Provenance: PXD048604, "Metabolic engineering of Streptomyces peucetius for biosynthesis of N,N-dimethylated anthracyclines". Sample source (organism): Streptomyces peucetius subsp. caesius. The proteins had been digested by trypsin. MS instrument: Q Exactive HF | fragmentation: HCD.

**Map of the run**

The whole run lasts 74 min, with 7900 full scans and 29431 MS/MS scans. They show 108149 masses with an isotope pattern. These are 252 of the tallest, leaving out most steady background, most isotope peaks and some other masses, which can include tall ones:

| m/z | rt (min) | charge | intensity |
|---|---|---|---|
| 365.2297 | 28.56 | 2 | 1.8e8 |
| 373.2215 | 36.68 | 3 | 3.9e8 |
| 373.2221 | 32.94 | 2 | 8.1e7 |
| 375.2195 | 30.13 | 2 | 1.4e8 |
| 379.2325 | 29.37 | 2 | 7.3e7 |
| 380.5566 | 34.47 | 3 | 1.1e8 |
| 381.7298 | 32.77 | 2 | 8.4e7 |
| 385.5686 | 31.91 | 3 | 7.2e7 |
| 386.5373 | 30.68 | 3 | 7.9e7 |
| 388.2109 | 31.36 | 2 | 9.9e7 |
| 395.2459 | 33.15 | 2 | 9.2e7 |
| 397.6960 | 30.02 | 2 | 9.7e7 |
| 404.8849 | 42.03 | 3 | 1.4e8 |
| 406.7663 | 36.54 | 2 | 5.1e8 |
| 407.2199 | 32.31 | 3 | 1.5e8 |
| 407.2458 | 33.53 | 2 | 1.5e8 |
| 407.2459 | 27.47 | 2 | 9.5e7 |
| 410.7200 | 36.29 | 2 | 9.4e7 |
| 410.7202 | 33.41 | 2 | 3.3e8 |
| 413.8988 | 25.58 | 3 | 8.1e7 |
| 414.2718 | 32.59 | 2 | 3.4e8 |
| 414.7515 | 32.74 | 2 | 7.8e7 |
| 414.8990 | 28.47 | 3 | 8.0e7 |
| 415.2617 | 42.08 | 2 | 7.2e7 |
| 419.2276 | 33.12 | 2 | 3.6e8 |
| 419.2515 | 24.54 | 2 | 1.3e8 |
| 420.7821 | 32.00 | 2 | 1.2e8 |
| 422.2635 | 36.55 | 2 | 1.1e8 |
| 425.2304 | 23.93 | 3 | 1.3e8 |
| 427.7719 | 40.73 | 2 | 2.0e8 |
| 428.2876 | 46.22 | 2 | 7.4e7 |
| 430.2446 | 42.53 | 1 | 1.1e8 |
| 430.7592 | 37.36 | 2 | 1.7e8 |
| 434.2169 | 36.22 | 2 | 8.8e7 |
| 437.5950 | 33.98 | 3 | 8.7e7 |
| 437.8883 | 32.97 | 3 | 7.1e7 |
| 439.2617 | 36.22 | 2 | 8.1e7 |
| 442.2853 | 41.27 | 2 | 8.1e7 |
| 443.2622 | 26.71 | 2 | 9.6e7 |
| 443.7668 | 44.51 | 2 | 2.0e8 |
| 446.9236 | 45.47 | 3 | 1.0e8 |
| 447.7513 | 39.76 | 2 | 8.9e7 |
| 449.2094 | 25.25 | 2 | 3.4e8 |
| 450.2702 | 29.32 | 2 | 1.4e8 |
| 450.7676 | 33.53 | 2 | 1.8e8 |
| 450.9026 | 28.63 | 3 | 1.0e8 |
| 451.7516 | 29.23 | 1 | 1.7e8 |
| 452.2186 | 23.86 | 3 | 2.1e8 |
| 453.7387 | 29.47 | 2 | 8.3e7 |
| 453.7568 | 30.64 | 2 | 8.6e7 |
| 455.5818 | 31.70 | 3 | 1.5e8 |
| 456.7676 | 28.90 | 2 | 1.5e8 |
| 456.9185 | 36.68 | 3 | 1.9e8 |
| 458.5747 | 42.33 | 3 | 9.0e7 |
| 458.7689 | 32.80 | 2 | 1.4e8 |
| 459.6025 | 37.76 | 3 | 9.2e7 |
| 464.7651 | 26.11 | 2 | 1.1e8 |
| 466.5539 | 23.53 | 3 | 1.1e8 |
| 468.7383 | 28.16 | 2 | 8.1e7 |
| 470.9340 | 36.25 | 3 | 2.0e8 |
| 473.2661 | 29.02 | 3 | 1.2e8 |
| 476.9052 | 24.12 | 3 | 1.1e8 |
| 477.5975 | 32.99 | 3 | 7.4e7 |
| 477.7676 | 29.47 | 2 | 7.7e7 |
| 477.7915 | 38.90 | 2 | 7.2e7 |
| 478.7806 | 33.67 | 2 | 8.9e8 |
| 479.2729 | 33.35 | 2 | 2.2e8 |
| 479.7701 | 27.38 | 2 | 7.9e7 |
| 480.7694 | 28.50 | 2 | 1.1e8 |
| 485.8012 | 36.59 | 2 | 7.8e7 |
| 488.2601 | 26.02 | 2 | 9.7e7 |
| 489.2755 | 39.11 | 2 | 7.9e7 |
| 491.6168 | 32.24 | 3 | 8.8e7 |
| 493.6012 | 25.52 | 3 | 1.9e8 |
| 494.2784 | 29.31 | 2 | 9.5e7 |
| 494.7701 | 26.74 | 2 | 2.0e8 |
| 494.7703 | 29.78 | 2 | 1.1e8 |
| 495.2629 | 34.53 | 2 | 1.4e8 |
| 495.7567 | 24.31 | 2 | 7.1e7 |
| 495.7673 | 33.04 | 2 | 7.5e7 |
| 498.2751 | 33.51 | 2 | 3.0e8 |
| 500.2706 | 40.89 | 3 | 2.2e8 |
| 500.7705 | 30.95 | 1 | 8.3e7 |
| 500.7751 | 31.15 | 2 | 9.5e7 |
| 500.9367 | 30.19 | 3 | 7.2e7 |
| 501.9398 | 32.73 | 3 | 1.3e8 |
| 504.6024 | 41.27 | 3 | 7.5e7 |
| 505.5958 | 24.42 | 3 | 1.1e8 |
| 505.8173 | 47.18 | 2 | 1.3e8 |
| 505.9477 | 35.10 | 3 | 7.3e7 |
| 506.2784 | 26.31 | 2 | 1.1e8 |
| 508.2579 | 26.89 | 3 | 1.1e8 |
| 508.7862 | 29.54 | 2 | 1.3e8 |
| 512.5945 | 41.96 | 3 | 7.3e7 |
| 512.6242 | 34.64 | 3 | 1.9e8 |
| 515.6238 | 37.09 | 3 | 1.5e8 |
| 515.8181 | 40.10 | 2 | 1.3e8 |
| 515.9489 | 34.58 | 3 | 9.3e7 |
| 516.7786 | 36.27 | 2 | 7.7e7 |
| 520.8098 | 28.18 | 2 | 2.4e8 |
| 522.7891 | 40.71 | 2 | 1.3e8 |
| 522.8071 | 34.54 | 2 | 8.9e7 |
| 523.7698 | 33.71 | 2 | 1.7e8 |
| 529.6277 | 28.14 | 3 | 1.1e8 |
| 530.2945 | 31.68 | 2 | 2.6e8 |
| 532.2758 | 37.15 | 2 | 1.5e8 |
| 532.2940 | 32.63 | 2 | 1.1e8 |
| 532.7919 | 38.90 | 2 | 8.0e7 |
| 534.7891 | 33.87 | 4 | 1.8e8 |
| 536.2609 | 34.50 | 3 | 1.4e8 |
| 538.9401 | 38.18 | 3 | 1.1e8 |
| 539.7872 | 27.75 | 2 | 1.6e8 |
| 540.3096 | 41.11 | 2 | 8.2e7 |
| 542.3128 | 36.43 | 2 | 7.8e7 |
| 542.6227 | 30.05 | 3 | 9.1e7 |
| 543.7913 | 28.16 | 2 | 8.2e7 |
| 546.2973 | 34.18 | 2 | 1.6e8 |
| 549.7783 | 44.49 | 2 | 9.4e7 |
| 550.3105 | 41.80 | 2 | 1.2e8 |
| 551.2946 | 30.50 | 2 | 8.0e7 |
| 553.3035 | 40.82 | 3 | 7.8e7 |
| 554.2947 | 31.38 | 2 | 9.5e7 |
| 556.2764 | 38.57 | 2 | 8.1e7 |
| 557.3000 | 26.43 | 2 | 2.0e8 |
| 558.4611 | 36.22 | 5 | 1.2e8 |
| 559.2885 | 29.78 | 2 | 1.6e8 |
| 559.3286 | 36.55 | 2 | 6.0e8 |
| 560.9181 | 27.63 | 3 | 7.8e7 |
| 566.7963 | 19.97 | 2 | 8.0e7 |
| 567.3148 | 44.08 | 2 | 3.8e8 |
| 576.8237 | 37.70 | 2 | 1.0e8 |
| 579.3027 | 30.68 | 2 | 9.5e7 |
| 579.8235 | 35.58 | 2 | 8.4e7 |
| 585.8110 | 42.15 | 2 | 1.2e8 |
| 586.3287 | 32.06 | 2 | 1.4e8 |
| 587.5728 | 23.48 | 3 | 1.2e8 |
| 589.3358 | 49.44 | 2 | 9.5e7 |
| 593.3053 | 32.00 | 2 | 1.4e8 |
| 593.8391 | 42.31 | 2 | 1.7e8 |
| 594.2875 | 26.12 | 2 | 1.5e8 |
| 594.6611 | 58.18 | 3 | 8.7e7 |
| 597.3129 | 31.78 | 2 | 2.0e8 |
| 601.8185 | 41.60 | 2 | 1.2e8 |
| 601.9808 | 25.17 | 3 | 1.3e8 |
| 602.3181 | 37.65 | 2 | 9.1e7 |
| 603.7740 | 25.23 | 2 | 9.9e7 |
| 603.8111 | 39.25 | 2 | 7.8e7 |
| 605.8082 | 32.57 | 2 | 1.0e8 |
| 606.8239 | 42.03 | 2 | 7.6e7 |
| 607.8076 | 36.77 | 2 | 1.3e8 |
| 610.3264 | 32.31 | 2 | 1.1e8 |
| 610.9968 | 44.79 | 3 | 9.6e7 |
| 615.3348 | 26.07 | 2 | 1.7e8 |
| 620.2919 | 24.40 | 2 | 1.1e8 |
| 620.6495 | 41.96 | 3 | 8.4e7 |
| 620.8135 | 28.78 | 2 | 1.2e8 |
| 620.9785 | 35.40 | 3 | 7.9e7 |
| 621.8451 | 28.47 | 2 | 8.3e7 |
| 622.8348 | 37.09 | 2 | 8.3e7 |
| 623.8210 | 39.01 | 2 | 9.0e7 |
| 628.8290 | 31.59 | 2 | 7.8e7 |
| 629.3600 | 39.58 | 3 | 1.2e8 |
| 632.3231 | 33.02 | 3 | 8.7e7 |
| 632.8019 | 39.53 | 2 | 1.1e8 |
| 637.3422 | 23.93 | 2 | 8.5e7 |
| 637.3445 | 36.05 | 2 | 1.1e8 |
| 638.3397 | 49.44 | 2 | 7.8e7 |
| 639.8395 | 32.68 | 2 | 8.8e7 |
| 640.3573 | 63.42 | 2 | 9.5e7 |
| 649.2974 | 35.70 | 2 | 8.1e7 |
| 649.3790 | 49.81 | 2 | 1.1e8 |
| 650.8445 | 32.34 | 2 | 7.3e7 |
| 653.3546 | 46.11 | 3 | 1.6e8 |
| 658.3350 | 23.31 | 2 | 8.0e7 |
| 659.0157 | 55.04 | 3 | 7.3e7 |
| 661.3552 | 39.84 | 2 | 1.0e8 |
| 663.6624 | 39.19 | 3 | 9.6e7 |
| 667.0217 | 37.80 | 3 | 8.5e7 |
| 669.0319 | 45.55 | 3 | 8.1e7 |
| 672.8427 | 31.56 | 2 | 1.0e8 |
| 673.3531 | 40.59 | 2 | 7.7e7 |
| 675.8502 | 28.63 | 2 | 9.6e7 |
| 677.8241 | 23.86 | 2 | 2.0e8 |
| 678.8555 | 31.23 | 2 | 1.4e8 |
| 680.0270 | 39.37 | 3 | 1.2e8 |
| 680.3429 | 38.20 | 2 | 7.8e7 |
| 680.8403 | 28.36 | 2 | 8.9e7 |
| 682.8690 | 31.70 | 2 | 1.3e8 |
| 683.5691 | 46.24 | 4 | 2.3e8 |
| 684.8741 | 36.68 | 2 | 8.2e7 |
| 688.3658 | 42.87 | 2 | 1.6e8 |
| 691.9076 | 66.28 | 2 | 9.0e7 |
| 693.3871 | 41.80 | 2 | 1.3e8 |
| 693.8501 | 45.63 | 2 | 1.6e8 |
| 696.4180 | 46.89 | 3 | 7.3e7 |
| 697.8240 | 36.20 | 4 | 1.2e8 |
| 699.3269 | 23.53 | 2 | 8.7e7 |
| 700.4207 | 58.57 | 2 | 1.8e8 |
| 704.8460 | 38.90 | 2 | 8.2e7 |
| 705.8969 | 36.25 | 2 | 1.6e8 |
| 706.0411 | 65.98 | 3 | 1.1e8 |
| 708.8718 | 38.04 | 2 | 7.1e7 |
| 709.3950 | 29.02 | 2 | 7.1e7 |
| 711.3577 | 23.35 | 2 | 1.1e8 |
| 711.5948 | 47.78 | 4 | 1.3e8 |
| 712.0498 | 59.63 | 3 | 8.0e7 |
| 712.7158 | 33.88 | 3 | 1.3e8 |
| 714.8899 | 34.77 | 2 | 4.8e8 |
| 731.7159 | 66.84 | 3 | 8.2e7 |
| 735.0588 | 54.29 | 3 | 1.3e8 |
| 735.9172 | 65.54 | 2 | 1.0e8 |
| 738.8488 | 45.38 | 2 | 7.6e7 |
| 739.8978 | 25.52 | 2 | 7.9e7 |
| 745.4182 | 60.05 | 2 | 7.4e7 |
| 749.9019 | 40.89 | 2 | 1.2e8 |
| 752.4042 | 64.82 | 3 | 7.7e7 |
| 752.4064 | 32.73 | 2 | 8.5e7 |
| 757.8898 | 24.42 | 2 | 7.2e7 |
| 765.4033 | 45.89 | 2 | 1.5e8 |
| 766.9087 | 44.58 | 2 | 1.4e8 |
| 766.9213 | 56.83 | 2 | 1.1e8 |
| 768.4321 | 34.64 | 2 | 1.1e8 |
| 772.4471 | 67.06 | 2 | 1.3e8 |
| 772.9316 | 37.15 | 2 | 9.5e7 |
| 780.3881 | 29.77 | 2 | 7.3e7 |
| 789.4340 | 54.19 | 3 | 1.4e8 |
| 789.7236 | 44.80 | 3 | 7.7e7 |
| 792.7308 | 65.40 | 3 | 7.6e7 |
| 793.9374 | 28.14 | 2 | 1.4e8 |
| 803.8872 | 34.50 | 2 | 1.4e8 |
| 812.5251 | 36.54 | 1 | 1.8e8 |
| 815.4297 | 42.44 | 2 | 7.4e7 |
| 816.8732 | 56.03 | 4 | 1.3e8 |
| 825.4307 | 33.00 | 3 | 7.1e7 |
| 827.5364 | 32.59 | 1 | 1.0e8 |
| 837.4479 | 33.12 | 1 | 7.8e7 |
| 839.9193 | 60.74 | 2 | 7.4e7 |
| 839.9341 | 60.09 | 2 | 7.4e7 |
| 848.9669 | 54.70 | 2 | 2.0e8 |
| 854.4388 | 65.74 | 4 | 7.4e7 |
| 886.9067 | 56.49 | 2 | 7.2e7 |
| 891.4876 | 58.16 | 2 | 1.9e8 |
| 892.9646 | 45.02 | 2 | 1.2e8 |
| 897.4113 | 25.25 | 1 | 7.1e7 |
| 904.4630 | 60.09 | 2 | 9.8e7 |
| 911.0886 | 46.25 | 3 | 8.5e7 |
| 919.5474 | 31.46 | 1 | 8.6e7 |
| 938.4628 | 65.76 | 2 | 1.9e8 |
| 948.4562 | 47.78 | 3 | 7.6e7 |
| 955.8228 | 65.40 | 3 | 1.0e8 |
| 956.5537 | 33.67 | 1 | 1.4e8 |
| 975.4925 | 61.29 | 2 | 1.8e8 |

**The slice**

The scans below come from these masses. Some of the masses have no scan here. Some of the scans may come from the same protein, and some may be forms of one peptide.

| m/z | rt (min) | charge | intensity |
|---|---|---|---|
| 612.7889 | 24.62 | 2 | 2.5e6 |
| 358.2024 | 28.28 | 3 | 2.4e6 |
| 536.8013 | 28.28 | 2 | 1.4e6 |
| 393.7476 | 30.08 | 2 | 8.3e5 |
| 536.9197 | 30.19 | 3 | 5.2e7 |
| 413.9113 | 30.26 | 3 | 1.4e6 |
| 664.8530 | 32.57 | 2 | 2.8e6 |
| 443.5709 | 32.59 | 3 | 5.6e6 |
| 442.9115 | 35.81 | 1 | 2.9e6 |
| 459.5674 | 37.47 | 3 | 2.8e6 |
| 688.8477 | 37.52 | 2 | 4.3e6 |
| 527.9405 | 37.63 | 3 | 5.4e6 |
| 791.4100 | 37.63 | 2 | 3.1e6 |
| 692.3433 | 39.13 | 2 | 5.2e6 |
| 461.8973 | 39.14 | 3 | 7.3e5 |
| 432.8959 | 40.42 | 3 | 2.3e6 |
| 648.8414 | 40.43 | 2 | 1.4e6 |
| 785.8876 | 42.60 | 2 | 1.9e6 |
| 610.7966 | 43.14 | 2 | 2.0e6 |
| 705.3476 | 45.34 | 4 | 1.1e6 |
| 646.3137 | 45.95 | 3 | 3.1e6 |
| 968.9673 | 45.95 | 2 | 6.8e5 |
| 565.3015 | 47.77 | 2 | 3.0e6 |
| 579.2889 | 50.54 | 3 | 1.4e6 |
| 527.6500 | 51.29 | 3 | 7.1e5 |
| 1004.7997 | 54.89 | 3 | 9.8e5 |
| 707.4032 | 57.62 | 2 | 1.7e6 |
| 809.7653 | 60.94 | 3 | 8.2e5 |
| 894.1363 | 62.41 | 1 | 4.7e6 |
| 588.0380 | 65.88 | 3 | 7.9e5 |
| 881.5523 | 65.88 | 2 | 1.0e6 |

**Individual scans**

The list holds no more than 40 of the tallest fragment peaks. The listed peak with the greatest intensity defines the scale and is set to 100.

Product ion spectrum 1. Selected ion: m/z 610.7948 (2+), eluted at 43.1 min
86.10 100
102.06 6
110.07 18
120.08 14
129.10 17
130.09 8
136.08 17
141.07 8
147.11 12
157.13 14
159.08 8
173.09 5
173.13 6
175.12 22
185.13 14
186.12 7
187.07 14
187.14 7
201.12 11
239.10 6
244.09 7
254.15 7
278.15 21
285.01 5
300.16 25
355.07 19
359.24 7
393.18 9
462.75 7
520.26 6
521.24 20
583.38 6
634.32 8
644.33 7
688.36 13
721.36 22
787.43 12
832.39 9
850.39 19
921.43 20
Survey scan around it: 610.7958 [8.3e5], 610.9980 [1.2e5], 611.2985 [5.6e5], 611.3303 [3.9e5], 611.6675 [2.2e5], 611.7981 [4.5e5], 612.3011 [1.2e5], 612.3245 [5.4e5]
First choice: ADLAESLGADMK
Probability correct: 99%
Assigned peaks: 86.10 = imm. L/I, 300.16 = b3, 721.36 = y7, 278.15 = y2, 921.43 = y9, 521.24 = y5, 850.39 = y8, 129.10 = y1-H2O, 157.13 = internal LA-CO, 187.07 = b2, 185.13 = internal LA, 147.11 = y1, 201.12 = internal SL, 832.39 = y8-H2O, 393.18 = y3, 634.32 = y6, 159.08 = a2, 130.09 = y1-NH3, 244.09 = internal GAD, 102.06 = imm. E, 173.13 = internal SL-CO

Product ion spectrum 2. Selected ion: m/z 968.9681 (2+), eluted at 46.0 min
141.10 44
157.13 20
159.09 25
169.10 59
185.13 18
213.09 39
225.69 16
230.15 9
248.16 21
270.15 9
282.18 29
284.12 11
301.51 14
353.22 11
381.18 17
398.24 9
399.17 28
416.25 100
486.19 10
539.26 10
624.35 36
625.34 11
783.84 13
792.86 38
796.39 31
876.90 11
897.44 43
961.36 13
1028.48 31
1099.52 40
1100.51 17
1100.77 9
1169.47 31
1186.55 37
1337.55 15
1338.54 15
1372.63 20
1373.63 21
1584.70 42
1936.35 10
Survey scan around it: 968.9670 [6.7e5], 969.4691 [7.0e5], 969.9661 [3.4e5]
First choice: ALPAPDWSAMTGDAHPATK
Probability correct: 99%
Assigned peaks: 416.25 = y4, 169.10 = internal PA, 141.10 = internal PA-CO, 897.44 = y9, 1584.70 = y15, 1099.52 = y11, 213.09 = internal PD, 792.86 = y15^2+, 1186.55 = y12, 624.35 = y6, 1028.48 = y10, 796.39 = y8, 282.18 = b3, 399.17 = internal PDW, 159.09 = imm. W, 1373.63 = y13 isotope, 248.16 = y2, 157.13 = a2, 1372.63 = y13, 185.13 = b2, 381.18 = internal PAPD, 783.84 = y15-H2O^2+, 876.90 = y17^2+, 353.22 = b4, 486.19 = internal PDWS, 270.15 = internal PAT, 398.24 = y4-H2O, 230.15 = y2-H2O

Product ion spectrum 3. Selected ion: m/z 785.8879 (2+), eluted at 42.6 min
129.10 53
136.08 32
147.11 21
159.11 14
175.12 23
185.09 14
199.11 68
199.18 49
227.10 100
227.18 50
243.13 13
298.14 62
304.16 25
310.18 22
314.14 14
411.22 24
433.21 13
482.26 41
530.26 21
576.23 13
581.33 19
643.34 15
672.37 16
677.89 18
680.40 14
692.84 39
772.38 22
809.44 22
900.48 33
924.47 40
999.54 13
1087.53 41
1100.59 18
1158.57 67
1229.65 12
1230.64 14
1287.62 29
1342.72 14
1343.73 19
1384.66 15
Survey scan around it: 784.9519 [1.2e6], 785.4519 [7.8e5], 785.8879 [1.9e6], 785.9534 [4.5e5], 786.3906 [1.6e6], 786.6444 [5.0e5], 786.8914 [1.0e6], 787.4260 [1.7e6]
First choice: VSPEAYDEVVATYK
Probability correct: 99%
Assigned peaks: 1158.57 = y10, 298.14 = internal PEA, 129.10 = y1-H2O, 1087.53 = y9, 482.26 = y4, 924.47 = y8, 692.84 = y12^2+, 136.08 = imm. Y, 1287.62 = y11, 411.22 = y3, 310.18 = y2, 809.44 = y7, 147.11 = y1, 581.33 = y5, 1384.66 = y12, 680.40 = y6, 159.11 = a2, 314.14 = internal SPE, 576.23 = internal PEAYD

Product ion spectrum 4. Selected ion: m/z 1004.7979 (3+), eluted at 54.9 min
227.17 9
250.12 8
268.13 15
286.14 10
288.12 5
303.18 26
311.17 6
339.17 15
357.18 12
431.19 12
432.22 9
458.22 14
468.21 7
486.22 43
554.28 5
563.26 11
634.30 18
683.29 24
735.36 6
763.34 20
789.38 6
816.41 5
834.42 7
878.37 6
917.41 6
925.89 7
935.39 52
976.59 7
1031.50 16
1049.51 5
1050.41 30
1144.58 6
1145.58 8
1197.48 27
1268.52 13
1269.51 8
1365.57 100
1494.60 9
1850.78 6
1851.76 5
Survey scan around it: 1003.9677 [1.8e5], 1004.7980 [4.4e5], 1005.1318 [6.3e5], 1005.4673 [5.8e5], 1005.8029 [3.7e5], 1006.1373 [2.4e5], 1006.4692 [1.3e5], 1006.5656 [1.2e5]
First choice: LLETDYVNTIPTSAEPAFDGDEAMEQR
Probability correct: 99%
Assigned peaks: 1365.57 = y12, 935.39 = y8, 486.22 = internal PTSAE, 1050.41 = y9, 1197.48 = y10, 303.18 = y2, 683.29 = y12^2+, 763.34 = y6, 634.30 = y5, 1031.50 = b9-H2O, 268.13 = internal PTS-H2O, 1268.52 = y11, 431.19 = internal PAFD, 357.18 = internal PTSA, 563.26 = y4, 286.14 = internal PTS, 227.17 = b2, 1494.60 = y13, 432.22 = y3, 1145.58 = b10-NH3, 834.42 = b7, 925.89 = y17^2+, 878.37 = y7, 1144.58 = b10-H2O, 735.36 = b6, 1850.78 = y17, 288.12 = internal SAE, 816.41 = b7-H2O, 554.28 = b5-H2O, 1049.51 = b9

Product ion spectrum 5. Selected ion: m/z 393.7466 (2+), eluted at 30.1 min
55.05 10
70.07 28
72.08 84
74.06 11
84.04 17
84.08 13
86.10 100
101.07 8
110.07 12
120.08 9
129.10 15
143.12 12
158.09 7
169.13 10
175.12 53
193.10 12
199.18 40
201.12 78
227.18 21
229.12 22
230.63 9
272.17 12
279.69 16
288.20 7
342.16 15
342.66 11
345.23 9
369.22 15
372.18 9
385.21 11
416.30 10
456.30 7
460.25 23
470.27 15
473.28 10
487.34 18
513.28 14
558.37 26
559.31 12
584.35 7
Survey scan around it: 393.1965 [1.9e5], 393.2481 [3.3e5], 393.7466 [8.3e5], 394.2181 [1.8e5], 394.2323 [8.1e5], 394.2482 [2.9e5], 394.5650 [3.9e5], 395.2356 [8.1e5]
First choice: EVAALKR
Probability correct: 60%
Assigned peaks: 86.10 = imm. L/I, 72.08 = imm. V, 201.12 = a2, 175.12 = y1, 558.37 = y5, 229.12 = b2, 487.34 = y4, 84.04 = imm. E-H2O, 279.69 = y5^2+, 84.08 = imm. K-NH3, 416.30 = y3, 158.09 = y1-NH3

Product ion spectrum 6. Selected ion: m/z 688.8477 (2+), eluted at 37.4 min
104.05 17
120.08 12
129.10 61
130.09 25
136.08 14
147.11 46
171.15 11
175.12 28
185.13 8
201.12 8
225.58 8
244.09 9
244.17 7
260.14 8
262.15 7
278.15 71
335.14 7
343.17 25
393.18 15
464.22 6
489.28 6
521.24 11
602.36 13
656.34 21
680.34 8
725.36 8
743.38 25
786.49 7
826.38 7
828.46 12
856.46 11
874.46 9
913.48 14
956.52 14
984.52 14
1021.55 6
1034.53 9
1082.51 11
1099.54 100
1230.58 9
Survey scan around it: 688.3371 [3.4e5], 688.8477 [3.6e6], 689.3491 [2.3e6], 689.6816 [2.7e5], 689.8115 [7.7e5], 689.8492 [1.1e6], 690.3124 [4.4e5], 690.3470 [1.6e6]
Compared with scan 1, the neutral mass is about 156.11 Da heavier. Recurring here: that scan's y1, y2, y3 and y5. Shifted by that mass: scan 1's b2 to 343.17 (b3 here).
First choice: RADLAESLGADMK
Probability correct: 99%
Assigned peaks: 1099.54 = b11, 278.15 = y2, 129.10 = y1-H2O, 147.11 = y1, 130.09 = y1-NH3, 743.38 = b7, 343.17 = b3, 656.34 = b6, 104.05 = imm. M, 393.18 = y3, 913.48 = b9, 956.52 = a10, 984.52 = b10, 828.46 = a8, 521.24 = y5, 856.46 = b8, 1082.51 = b11-NH3, 244.09 = internal GAD, 1230.58 = b12, 1034.53 = y10, 725.36 = b7-H2O, 260.14 = y2-H2O, 185.13 = internal LA, 680.34 = precursor-NH3^2+, 201.12 = internal SL, 464.22 = y4

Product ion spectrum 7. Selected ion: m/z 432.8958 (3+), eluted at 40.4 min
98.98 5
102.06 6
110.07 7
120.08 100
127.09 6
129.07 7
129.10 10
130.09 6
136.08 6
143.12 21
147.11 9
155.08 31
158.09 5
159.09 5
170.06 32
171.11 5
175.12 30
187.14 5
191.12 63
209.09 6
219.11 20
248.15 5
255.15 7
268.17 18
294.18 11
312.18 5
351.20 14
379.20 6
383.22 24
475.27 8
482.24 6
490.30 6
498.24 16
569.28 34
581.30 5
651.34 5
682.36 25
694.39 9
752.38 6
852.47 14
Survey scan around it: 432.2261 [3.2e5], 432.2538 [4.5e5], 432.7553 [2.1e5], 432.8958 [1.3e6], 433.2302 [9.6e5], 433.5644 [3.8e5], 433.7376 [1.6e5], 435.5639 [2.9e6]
First choice: AFEPGLLADAHR
Probability correct: 99%
Assigned peaks: 120.08 = imm. F, 191.12 = a2, 569.28 = y5, 155.08 = internal PG, 175.12 = y1, 682.36 = y6, 383.22 = y3, 143.12 = internal GL-CO, 219.11 = b2, 268.17 = internal PGL, 498.24 = y4, 852.47 = y8, 475.27 = y9^2+, 110.07 = imm. H, 102.06 = imm. E, 127.09 = internal PG-CO, 158.09 = y1-NH3, 171.11 = internal GL, 312.18 = y2

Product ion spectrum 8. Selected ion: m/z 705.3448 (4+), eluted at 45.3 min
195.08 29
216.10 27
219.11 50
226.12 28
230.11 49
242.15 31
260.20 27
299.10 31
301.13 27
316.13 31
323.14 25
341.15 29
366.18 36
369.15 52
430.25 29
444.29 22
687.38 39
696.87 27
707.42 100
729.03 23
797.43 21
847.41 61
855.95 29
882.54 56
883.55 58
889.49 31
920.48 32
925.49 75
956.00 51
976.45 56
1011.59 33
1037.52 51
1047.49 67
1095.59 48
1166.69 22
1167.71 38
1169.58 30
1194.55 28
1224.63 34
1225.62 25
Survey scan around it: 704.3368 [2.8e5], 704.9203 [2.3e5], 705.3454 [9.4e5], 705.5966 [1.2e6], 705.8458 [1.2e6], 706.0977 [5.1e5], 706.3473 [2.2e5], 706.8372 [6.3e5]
First choice: EAWETQYAEAQQRFEQHQAQVIK
Probability correct: 60%
Assigned peaks: 369.15 = b3-H2O, 1037.52 = y17^2+, 956.00 = y16^2+, 920.48 = y15^2+, 855.95 = y14^2+, 260.20 = y2

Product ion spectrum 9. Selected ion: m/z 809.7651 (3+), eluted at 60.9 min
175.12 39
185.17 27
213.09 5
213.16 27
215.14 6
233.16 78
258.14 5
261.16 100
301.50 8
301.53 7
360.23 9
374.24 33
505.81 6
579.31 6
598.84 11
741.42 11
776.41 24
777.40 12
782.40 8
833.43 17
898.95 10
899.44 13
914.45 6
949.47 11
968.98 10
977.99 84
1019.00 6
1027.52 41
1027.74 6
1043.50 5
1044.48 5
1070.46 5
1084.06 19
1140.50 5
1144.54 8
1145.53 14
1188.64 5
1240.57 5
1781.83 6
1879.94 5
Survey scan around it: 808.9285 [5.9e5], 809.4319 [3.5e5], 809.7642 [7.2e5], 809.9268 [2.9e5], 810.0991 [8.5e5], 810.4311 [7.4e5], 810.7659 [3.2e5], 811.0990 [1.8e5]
First choice: FLLVGTMNPEEGELRPQLLDR
Probability correct: 99%
Assigned peaks: 261.16 = b2, 977.99 = y17^2+, 233.16 = a2, 1027.52 = y18^2+, 175.12 = y1, 374.24 = b3, 213.16 = internal LV, 185.17 = internal LV-CO, 776.41 = y13^2+, 1084.06 = y19^2+, 833.43 = y14^2+, 949.47 = y16^2+, 598.84 = y10^2+, 898.95 = y15^2+, 968.98 = y17-H2O^2+, 1019.00 = y18-NH3^2+, 505.81 = y8^2+, 258.14 = internal VGT, 1879.94 = y16-H2O

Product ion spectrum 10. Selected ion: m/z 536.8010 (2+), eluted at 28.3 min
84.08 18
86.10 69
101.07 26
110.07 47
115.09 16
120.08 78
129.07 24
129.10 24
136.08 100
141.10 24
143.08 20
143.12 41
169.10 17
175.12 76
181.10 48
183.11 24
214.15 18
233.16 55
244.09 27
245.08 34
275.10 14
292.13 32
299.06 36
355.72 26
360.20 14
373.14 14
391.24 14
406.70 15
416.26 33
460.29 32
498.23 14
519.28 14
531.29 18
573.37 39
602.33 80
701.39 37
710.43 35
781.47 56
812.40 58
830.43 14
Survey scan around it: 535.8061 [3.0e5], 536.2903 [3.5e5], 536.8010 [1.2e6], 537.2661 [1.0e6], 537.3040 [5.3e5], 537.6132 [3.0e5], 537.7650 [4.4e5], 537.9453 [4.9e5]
First choice: YQAHLTIAR
Probability correct: 99%
Assigned peaks: 136.08 = imm. Y, 175.12 = y1, 86.10 = imm. L/I, 781.47 = y7, 110.07 = imm. H, 573.37 = y5, 710.43 = y6, 292.13 = b2, 460.29 = y4, 355.72 = y6^2+, 101.07 = imm. Q, 391.24 = y7^2+, 275.10 = b2-NH3
Looks chimeric with: GADEVADQLR (2+), giving 129.07 = b2, 244.09 = b3, 373.14 = b4, 416.26 = y3, 531.29 = y4, 602.33 = y5, 701.39 = y6, 830.43 = y7

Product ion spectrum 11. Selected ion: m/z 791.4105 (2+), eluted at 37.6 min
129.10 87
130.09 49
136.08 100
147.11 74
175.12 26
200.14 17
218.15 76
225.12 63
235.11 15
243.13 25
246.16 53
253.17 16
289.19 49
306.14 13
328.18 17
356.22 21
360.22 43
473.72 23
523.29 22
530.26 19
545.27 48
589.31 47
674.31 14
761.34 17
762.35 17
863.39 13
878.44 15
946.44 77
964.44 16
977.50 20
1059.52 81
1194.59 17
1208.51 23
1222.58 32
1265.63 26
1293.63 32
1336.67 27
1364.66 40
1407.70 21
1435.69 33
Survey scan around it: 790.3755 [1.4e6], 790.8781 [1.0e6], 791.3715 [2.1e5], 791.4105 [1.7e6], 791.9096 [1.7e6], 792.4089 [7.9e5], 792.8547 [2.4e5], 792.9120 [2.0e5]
First choice: LRGFDNNELYAAAK
Probability correct: 99%
Assigned peaks: 136.08 = imm. Y, 129.10 = y1-H2O, 1059.52 = b9, 946.44 = b8, 218.15 = y2, 147.11 = y1, 225.12 = internal EL-H2O, 289.19 = y3, 130.09 = y1-NH3, 589.31 = b5, 360.22 = y4, 1364.66 = b12, 1435.69 = b13, 1222.58 = b10, 1293.63 = b11, 1336.67 = a12, 1265.63 = a11, 243.13 = internal EL, 473.72 = b8^2+, 523.29 = y5, 1407.70 = a13, 530.26 = b9^2+, 200.14 = y2-H2O, 1194.59 = a10, 253.17 = b2-NH3, 235.11 = internal YA, 306.14 = internal YAA

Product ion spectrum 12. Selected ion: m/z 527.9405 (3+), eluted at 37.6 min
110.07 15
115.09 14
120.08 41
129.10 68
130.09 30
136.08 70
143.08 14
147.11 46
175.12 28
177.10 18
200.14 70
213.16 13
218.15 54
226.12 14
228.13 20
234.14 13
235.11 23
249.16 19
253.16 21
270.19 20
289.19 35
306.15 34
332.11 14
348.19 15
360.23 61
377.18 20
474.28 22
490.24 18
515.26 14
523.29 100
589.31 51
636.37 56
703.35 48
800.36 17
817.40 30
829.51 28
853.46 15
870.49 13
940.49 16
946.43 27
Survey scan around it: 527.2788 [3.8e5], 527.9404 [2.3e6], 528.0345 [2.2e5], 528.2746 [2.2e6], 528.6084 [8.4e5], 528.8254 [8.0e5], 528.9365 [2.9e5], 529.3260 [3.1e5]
The same neutral mass as scan 11, in a different charge state and at about the same time. Shared peaks include that scan's b5, b8, y1, y2, y3, y4 and y5.
First choice: LRGFDNNELYAAAK
Probability correct: 99%
Assigned peaks: 523.29 = y5, 200.14 = y2-H2O, 136.08 = imm. Y, 129.10 = y1-H2O, 360.23 = y4, 636.37 = y6, 218.15 = y2, 589.31 = b5, 703.35 = b6, 147.11 = y1, 120.08 = imm. F, 289.19 = y3, 306.15 = internal YAA, 817.40 = b7, 130.09 = y1-NH3, 946.43 = b8, 235.11 = internal YA, 474.28 = b4, 253.16 = b2-NH3, 270.19 = b2, 377.18 = internal YAAA, 800.36 = b7-NH3, 348.19 = internal LYA, 143.08 = internal AA, 115.09 = internal AA-CO

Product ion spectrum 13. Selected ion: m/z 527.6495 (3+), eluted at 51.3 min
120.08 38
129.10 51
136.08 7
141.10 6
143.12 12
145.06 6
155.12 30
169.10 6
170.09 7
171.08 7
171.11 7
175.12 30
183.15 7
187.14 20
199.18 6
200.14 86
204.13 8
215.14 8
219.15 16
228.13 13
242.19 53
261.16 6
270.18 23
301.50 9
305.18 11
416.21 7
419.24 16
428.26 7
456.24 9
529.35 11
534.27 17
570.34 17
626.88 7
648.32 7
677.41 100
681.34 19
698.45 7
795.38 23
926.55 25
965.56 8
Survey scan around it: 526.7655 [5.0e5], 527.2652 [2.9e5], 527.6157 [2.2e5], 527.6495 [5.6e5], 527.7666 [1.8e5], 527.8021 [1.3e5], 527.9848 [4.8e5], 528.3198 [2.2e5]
First choice: none found

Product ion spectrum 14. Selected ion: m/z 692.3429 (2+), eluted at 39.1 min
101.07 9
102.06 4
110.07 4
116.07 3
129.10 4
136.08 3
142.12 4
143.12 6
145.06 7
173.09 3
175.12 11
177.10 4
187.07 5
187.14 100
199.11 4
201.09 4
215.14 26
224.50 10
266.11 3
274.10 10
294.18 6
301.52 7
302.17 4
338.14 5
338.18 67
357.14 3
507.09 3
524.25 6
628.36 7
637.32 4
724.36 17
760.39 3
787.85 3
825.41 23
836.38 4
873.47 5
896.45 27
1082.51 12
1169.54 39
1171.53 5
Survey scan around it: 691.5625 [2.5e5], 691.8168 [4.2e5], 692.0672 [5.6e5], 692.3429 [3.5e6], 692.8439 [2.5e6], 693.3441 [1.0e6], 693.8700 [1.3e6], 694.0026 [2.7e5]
First choice: TLSGEATSLADYR
Probability correct: 99%
Assigned peaks: 187.14 = a2, 338.18 = y2, 1169.54 = y11, 896.45 = y8, 215.14 = b2, 825.41 = y7, 724.36 = y6, 1082.51 = y10, 175.12 = y1, 274.10 = internal SGE, 145.06 = internal SG, 524.25 = y4, 187.07 = internal GE, 302.17 = b3, 102.06 = imm. E, 637.32 = y5, 201.09 = internal EA, 173.09 = internal AT, 136.08 = imm. Y

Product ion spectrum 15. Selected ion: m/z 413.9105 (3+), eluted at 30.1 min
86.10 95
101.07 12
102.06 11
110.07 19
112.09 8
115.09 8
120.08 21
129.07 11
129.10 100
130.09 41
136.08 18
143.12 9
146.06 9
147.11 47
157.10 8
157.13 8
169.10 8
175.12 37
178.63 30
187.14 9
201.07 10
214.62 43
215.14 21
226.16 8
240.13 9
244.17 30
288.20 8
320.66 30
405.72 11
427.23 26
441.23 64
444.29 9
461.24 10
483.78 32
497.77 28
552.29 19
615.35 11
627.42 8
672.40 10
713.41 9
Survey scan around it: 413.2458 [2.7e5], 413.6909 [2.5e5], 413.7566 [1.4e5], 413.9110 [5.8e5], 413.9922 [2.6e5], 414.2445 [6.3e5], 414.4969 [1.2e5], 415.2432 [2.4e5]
First choice: RRDPDIGALVK
Probability correct: 99%
Assigned peaks: 129.10 = y1-H2O, 86.10 = imm. L/I, 441.23 = b8^2+, 147.11 = y1, 214.62 = b3^2+, 130.09 = y1-NH3, 244.17 = y5^2+, 320.66 = b5^2+, 497.77 = b9^2+, 101.07 = internal GA-CO, 405.72 = b7^2+, 129.07 = internal GA, 112.09 = imm. R-NH3

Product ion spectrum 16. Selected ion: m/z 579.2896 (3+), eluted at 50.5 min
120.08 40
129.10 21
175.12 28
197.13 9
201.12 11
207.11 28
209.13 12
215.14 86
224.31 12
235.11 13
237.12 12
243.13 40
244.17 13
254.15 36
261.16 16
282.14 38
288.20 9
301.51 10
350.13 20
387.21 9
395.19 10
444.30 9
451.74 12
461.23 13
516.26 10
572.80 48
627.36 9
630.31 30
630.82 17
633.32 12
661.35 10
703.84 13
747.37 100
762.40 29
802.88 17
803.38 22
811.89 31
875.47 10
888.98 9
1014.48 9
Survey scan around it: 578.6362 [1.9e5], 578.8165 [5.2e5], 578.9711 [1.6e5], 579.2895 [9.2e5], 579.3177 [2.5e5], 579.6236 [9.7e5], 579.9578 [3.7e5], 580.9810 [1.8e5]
First choice: LESFDLEEEAERLR
Probability correct: 99%
Assigned peaks: 747.37 = y12^2+, 215.14 = a2, 572.80 = y9^2+, 243.13 = b2, 120.08 = imm. F, 811.89 = y13^2+, 630.31 = y10^2+, 175.12 = y1, 207.11 = internal SF-CO, 803.38 = y13-NH3^2+, 350.13 = internal SFD, 802.88 = y13-H2O^2+, 703.84 = y11^2+, 235.11 = internal SF, 451.74 = y7^2+, 516.26 = y8^2+, 387.21 = y6^2+, 1014.48 = y8-NH3, 444.30 = y3, 627.36 = y5-NH3, 288.20 = y2

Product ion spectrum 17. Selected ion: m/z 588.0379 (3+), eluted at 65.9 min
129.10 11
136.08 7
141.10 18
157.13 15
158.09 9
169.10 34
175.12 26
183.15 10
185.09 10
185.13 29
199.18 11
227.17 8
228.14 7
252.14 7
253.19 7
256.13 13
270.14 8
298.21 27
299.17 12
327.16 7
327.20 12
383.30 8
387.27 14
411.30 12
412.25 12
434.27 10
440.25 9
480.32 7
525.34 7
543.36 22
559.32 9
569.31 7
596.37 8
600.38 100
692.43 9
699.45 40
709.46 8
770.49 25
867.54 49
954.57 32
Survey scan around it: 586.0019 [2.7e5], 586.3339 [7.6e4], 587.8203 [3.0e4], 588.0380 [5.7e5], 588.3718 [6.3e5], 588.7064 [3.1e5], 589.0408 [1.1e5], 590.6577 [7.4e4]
First choice: LALLLNAVSPAVGGVLVR
Probability correct: 99%
Assigned peaks: 600.38 = y6, 867.54 = y9, 699.45 = y7, 169.10 = internal PA, 954.57 = y10, 185.13 = b2, 298.21 = b3, 175.12 = y1, 770.49 = y8, 543.36 = y5, 141.10 = internal PA-CO, 157.13 = a2, 387.27 = y3, 256.13 = internal SPA, 412.25 = internal LLNA, 411.30 = b4, 299.17 = internal LNA, 327.20 = internal GGVL, 199.18 = internal LL-CO, 434.27 = y9^2+, 185.09 = internal SP, 692.43 = b7-NH3, 158.09 = y1-NH3, 227.17 = internal LL, 709.46 = b7, 383.30 = a4, 228.14 = internal LN

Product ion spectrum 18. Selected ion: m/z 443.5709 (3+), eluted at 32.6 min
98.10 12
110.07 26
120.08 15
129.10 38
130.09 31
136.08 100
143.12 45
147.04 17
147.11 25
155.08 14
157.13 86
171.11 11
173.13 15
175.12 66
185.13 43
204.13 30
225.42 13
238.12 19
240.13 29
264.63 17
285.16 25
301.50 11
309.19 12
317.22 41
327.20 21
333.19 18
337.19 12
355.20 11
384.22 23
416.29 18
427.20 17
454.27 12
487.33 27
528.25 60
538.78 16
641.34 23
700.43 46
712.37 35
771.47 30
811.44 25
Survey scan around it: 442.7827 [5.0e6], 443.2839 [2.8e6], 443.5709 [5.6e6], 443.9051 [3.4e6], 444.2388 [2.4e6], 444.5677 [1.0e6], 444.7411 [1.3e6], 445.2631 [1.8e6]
First choice: YPGTVVAITHDR
Probability correct: 99%
Assigned peaks: 136.08 = imm. Y, 175.12 = y1, 528.25 = y4, 712.37 = y6, 110.07 = imm. H, 811.44 = y7, 641.34 = y5, 427.20 = y3, 264.63 = y4^2+, 454.27 = internal PGTVV, 355.20 = internal PGTV

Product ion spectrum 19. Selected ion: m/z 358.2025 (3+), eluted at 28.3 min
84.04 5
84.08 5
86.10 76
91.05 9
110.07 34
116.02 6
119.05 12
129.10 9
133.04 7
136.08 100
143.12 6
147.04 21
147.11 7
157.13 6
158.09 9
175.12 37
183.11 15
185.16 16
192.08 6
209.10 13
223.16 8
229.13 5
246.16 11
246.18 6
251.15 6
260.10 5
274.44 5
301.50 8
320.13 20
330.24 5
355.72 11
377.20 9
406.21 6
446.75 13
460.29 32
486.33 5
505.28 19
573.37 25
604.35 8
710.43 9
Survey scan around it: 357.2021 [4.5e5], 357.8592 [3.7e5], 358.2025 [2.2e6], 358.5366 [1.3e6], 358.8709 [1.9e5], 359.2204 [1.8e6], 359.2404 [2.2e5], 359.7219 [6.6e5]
Same neutral mass as scan 10, in a different charge state and at about the same time. The peaks in common include scan 10's y1, y4, y5, y6 and y6^2+.
First choice: YQAHLTIAR
Probability correct: 99%
Assigned peaks: 136.08 = imm. Y, 86.10 = imm. L/I, 175.12 = y1, 110.07 = imm. H, 460.29 = y4, 573.37 = y5, 446.75 = y8-NH3^2+, 209.10 = internal AH, 355.72 = y6^2+, 246.16 = y2, 710.43 = y6, 158.09 = y1-NH3, 223.16 = internal HL-CO, 251.15 = internal HL, 229.13 = y2-NH3, 84.04 = imm. Q-NH3

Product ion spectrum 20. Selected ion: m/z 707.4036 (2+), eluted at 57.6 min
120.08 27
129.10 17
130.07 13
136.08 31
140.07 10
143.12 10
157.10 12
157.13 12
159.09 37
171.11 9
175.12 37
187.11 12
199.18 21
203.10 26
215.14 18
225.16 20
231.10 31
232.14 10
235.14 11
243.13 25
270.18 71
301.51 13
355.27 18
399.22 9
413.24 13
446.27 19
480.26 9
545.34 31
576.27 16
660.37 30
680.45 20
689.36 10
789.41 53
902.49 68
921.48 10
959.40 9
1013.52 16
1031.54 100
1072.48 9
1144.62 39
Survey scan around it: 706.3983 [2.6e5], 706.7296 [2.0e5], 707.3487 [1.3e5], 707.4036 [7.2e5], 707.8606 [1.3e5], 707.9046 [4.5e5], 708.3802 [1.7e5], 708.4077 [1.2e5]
First choice: VGLIELEDVTAVR
Probability correct: 98%
Assigned peaks: 1031.54 = y9, 270.18 = b3, 902.49 = y8, 789.41 = y7, 1144.62 = y10, 175.12 = y1, 545.34 = y5, 660.37 = y6, 243.13 = internal IE, 446.27 = y4, 215.14 = internal IE-CO, 129.10 = a2, 1013.52 = y9-H2O, 413.24 = internal GLIE, 157.10 = b2, 143.12 = internal GL-CO, 171.11 = internal GL

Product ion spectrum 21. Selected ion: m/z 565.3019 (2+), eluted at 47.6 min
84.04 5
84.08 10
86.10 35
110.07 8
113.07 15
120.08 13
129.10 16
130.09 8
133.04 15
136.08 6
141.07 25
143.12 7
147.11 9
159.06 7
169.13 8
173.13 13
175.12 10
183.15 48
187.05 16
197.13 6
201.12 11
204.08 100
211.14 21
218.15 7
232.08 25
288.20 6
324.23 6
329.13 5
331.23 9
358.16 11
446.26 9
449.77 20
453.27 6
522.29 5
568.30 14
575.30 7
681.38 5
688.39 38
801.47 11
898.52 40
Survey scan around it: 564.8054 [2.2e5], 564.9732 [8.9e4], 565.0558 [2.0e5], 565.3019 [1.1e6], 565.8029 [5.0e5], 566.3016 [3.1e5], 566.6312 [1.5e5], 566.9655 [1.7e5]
First choice: C[Carbamidomethyl]APILEDLAK
Probability correct: 99%
Assigned peaks: 204.08 = a2, 183.15 = internal PI-CO, 898.52 = y8, 688.39 = y6, 86.10 = imm. L/I, 232.08 = b2, 211.14 = internal PI, 449.77 = y8^2+, 129.10 = y1-H2O, 133.04 = a1, 568.30 = internal PILED, 801.47 = y7, 358.16 = internal LED, 201.12 = y2-NH3, 84.08 = imm. K-NH3, 446.26 = y4, 147.11 = y1, 331.23 = y3, 130.09 = y1-NH3, 575.30 = y5, 218.15 = y2, 453.27 = internal PILE, 324.23 = internal PIL, 84.04 = imm. E-H2O, 681.38 = internal PILEDL, 329.13 = b3

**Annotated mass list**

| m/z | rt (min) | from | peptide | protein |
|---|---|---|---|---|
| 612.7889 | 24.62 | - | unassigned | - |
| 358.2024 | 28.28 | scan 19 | YQAHLTIAR | thpR |
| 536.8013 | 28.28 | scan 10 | YQAHLTIAR | thpR |
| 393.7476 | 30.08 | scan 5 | EVAALKR (uncertain) | thpR, if the peptide is right |
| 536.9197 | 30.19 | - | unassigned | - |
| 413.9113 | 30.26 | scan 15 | RRDPDIGALVK | - |
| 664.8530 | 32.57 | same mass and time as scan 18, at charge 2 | YPGTVVAITHDR | - |
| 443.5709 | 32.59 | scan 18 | YPGTVVAITHDR | - |
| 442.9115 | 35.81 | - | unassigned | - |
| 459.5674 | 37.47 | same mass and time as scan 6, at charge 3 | RADLAESLGADMK | ABC transporter substrate-binding protein (A0ABY6IHL3) |
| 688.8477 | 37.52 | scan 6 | RADLAESLGADMK | ABC transporter substrate-binding protein (A0ABY6IHL3) |
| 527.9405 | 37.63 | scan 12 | LRGFDNNELYAAAK | - |
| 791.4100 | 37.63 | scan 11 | LRGFDNNELYAAAK | - |
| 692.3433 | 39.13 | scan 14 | TLSGEATSLADYR | - |
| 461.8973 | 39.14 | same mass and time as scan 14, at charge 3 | TLSGEATSLADYR | - |
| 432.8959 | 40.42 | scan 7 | AFEPGLLADAHR | Mg-protoporphyrin IX chelatase (A0ABY6I6S7) |
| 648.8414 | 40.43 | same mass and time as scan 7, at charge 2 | AFEPGLLADAHR | Mg-protoporphyrin IX chelatase (A0ABY6I6S7) |
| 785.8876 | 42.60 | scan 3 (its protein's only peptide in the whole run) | VSPEAYDEVVATYK | sdhC (rests on one peptide) |
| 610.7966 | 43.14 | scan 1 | ADLAESLGADMK | ABC transporter substrate-binding protein (A0ABY6IHL3) |
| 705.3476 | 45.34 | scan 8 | EAWETQYAEAQQRFEQHQAQVIK (uncertain) | - |
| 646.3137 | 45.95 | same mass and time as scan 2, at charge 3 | ALPAPDWSAMTGDAHPATK | - |
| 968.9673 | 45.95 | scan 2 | ALPAPDWSAMTGDAHPATK | - |
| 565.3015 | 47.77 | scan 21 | C[Carbamidomethyl]APILEDLAK | ABC transporter substrate-binding protein (A0ABY6IHL3) |
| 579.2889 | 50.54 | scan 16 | LESFDLEEEAERLR | - |
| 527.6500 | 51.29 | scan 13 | unassigned | - |
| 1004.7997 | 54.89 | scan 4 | LLETDYVNTIPTSAEPAFDGDEAMEQR | - |
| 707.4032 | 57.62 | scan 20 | VGLIELEDVTAVR | - |
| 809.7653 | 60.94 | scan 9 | FLLVGTMNPEEGELRPQLLDR | Mg-protoporphyrin IX chelatase (A0ABY6I6S7) |
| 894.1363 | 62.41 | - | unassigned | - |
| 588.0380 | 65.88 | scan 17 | LALLLNAVSPAVGGVLVR | Mg-protoporphyrin IX chelatase (A0ABY6I6S7) |
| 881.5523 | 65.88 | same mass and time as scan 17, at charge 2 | LALLLNAVSPAVGGVLVR | Mg-protoporphyrin IX chelatase (A0ABY6I6S7) |

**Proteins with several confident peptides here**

- Scans 1, 6 and 21: 3 peptides of ABC transporter substrate-binding protein (OGH68_12665, A0ABY6IHL3). These scans cover residues 181-193 and 326-335 of its 344 residues.
- Scans 7, 9 and 17: 3 peptides of Mg-protoporphyrin IX chelatase (OGH68_08065, A0ABY6I6S7). These scans cover residues 18-35, 121-132 and 175-195 of its 679 residues.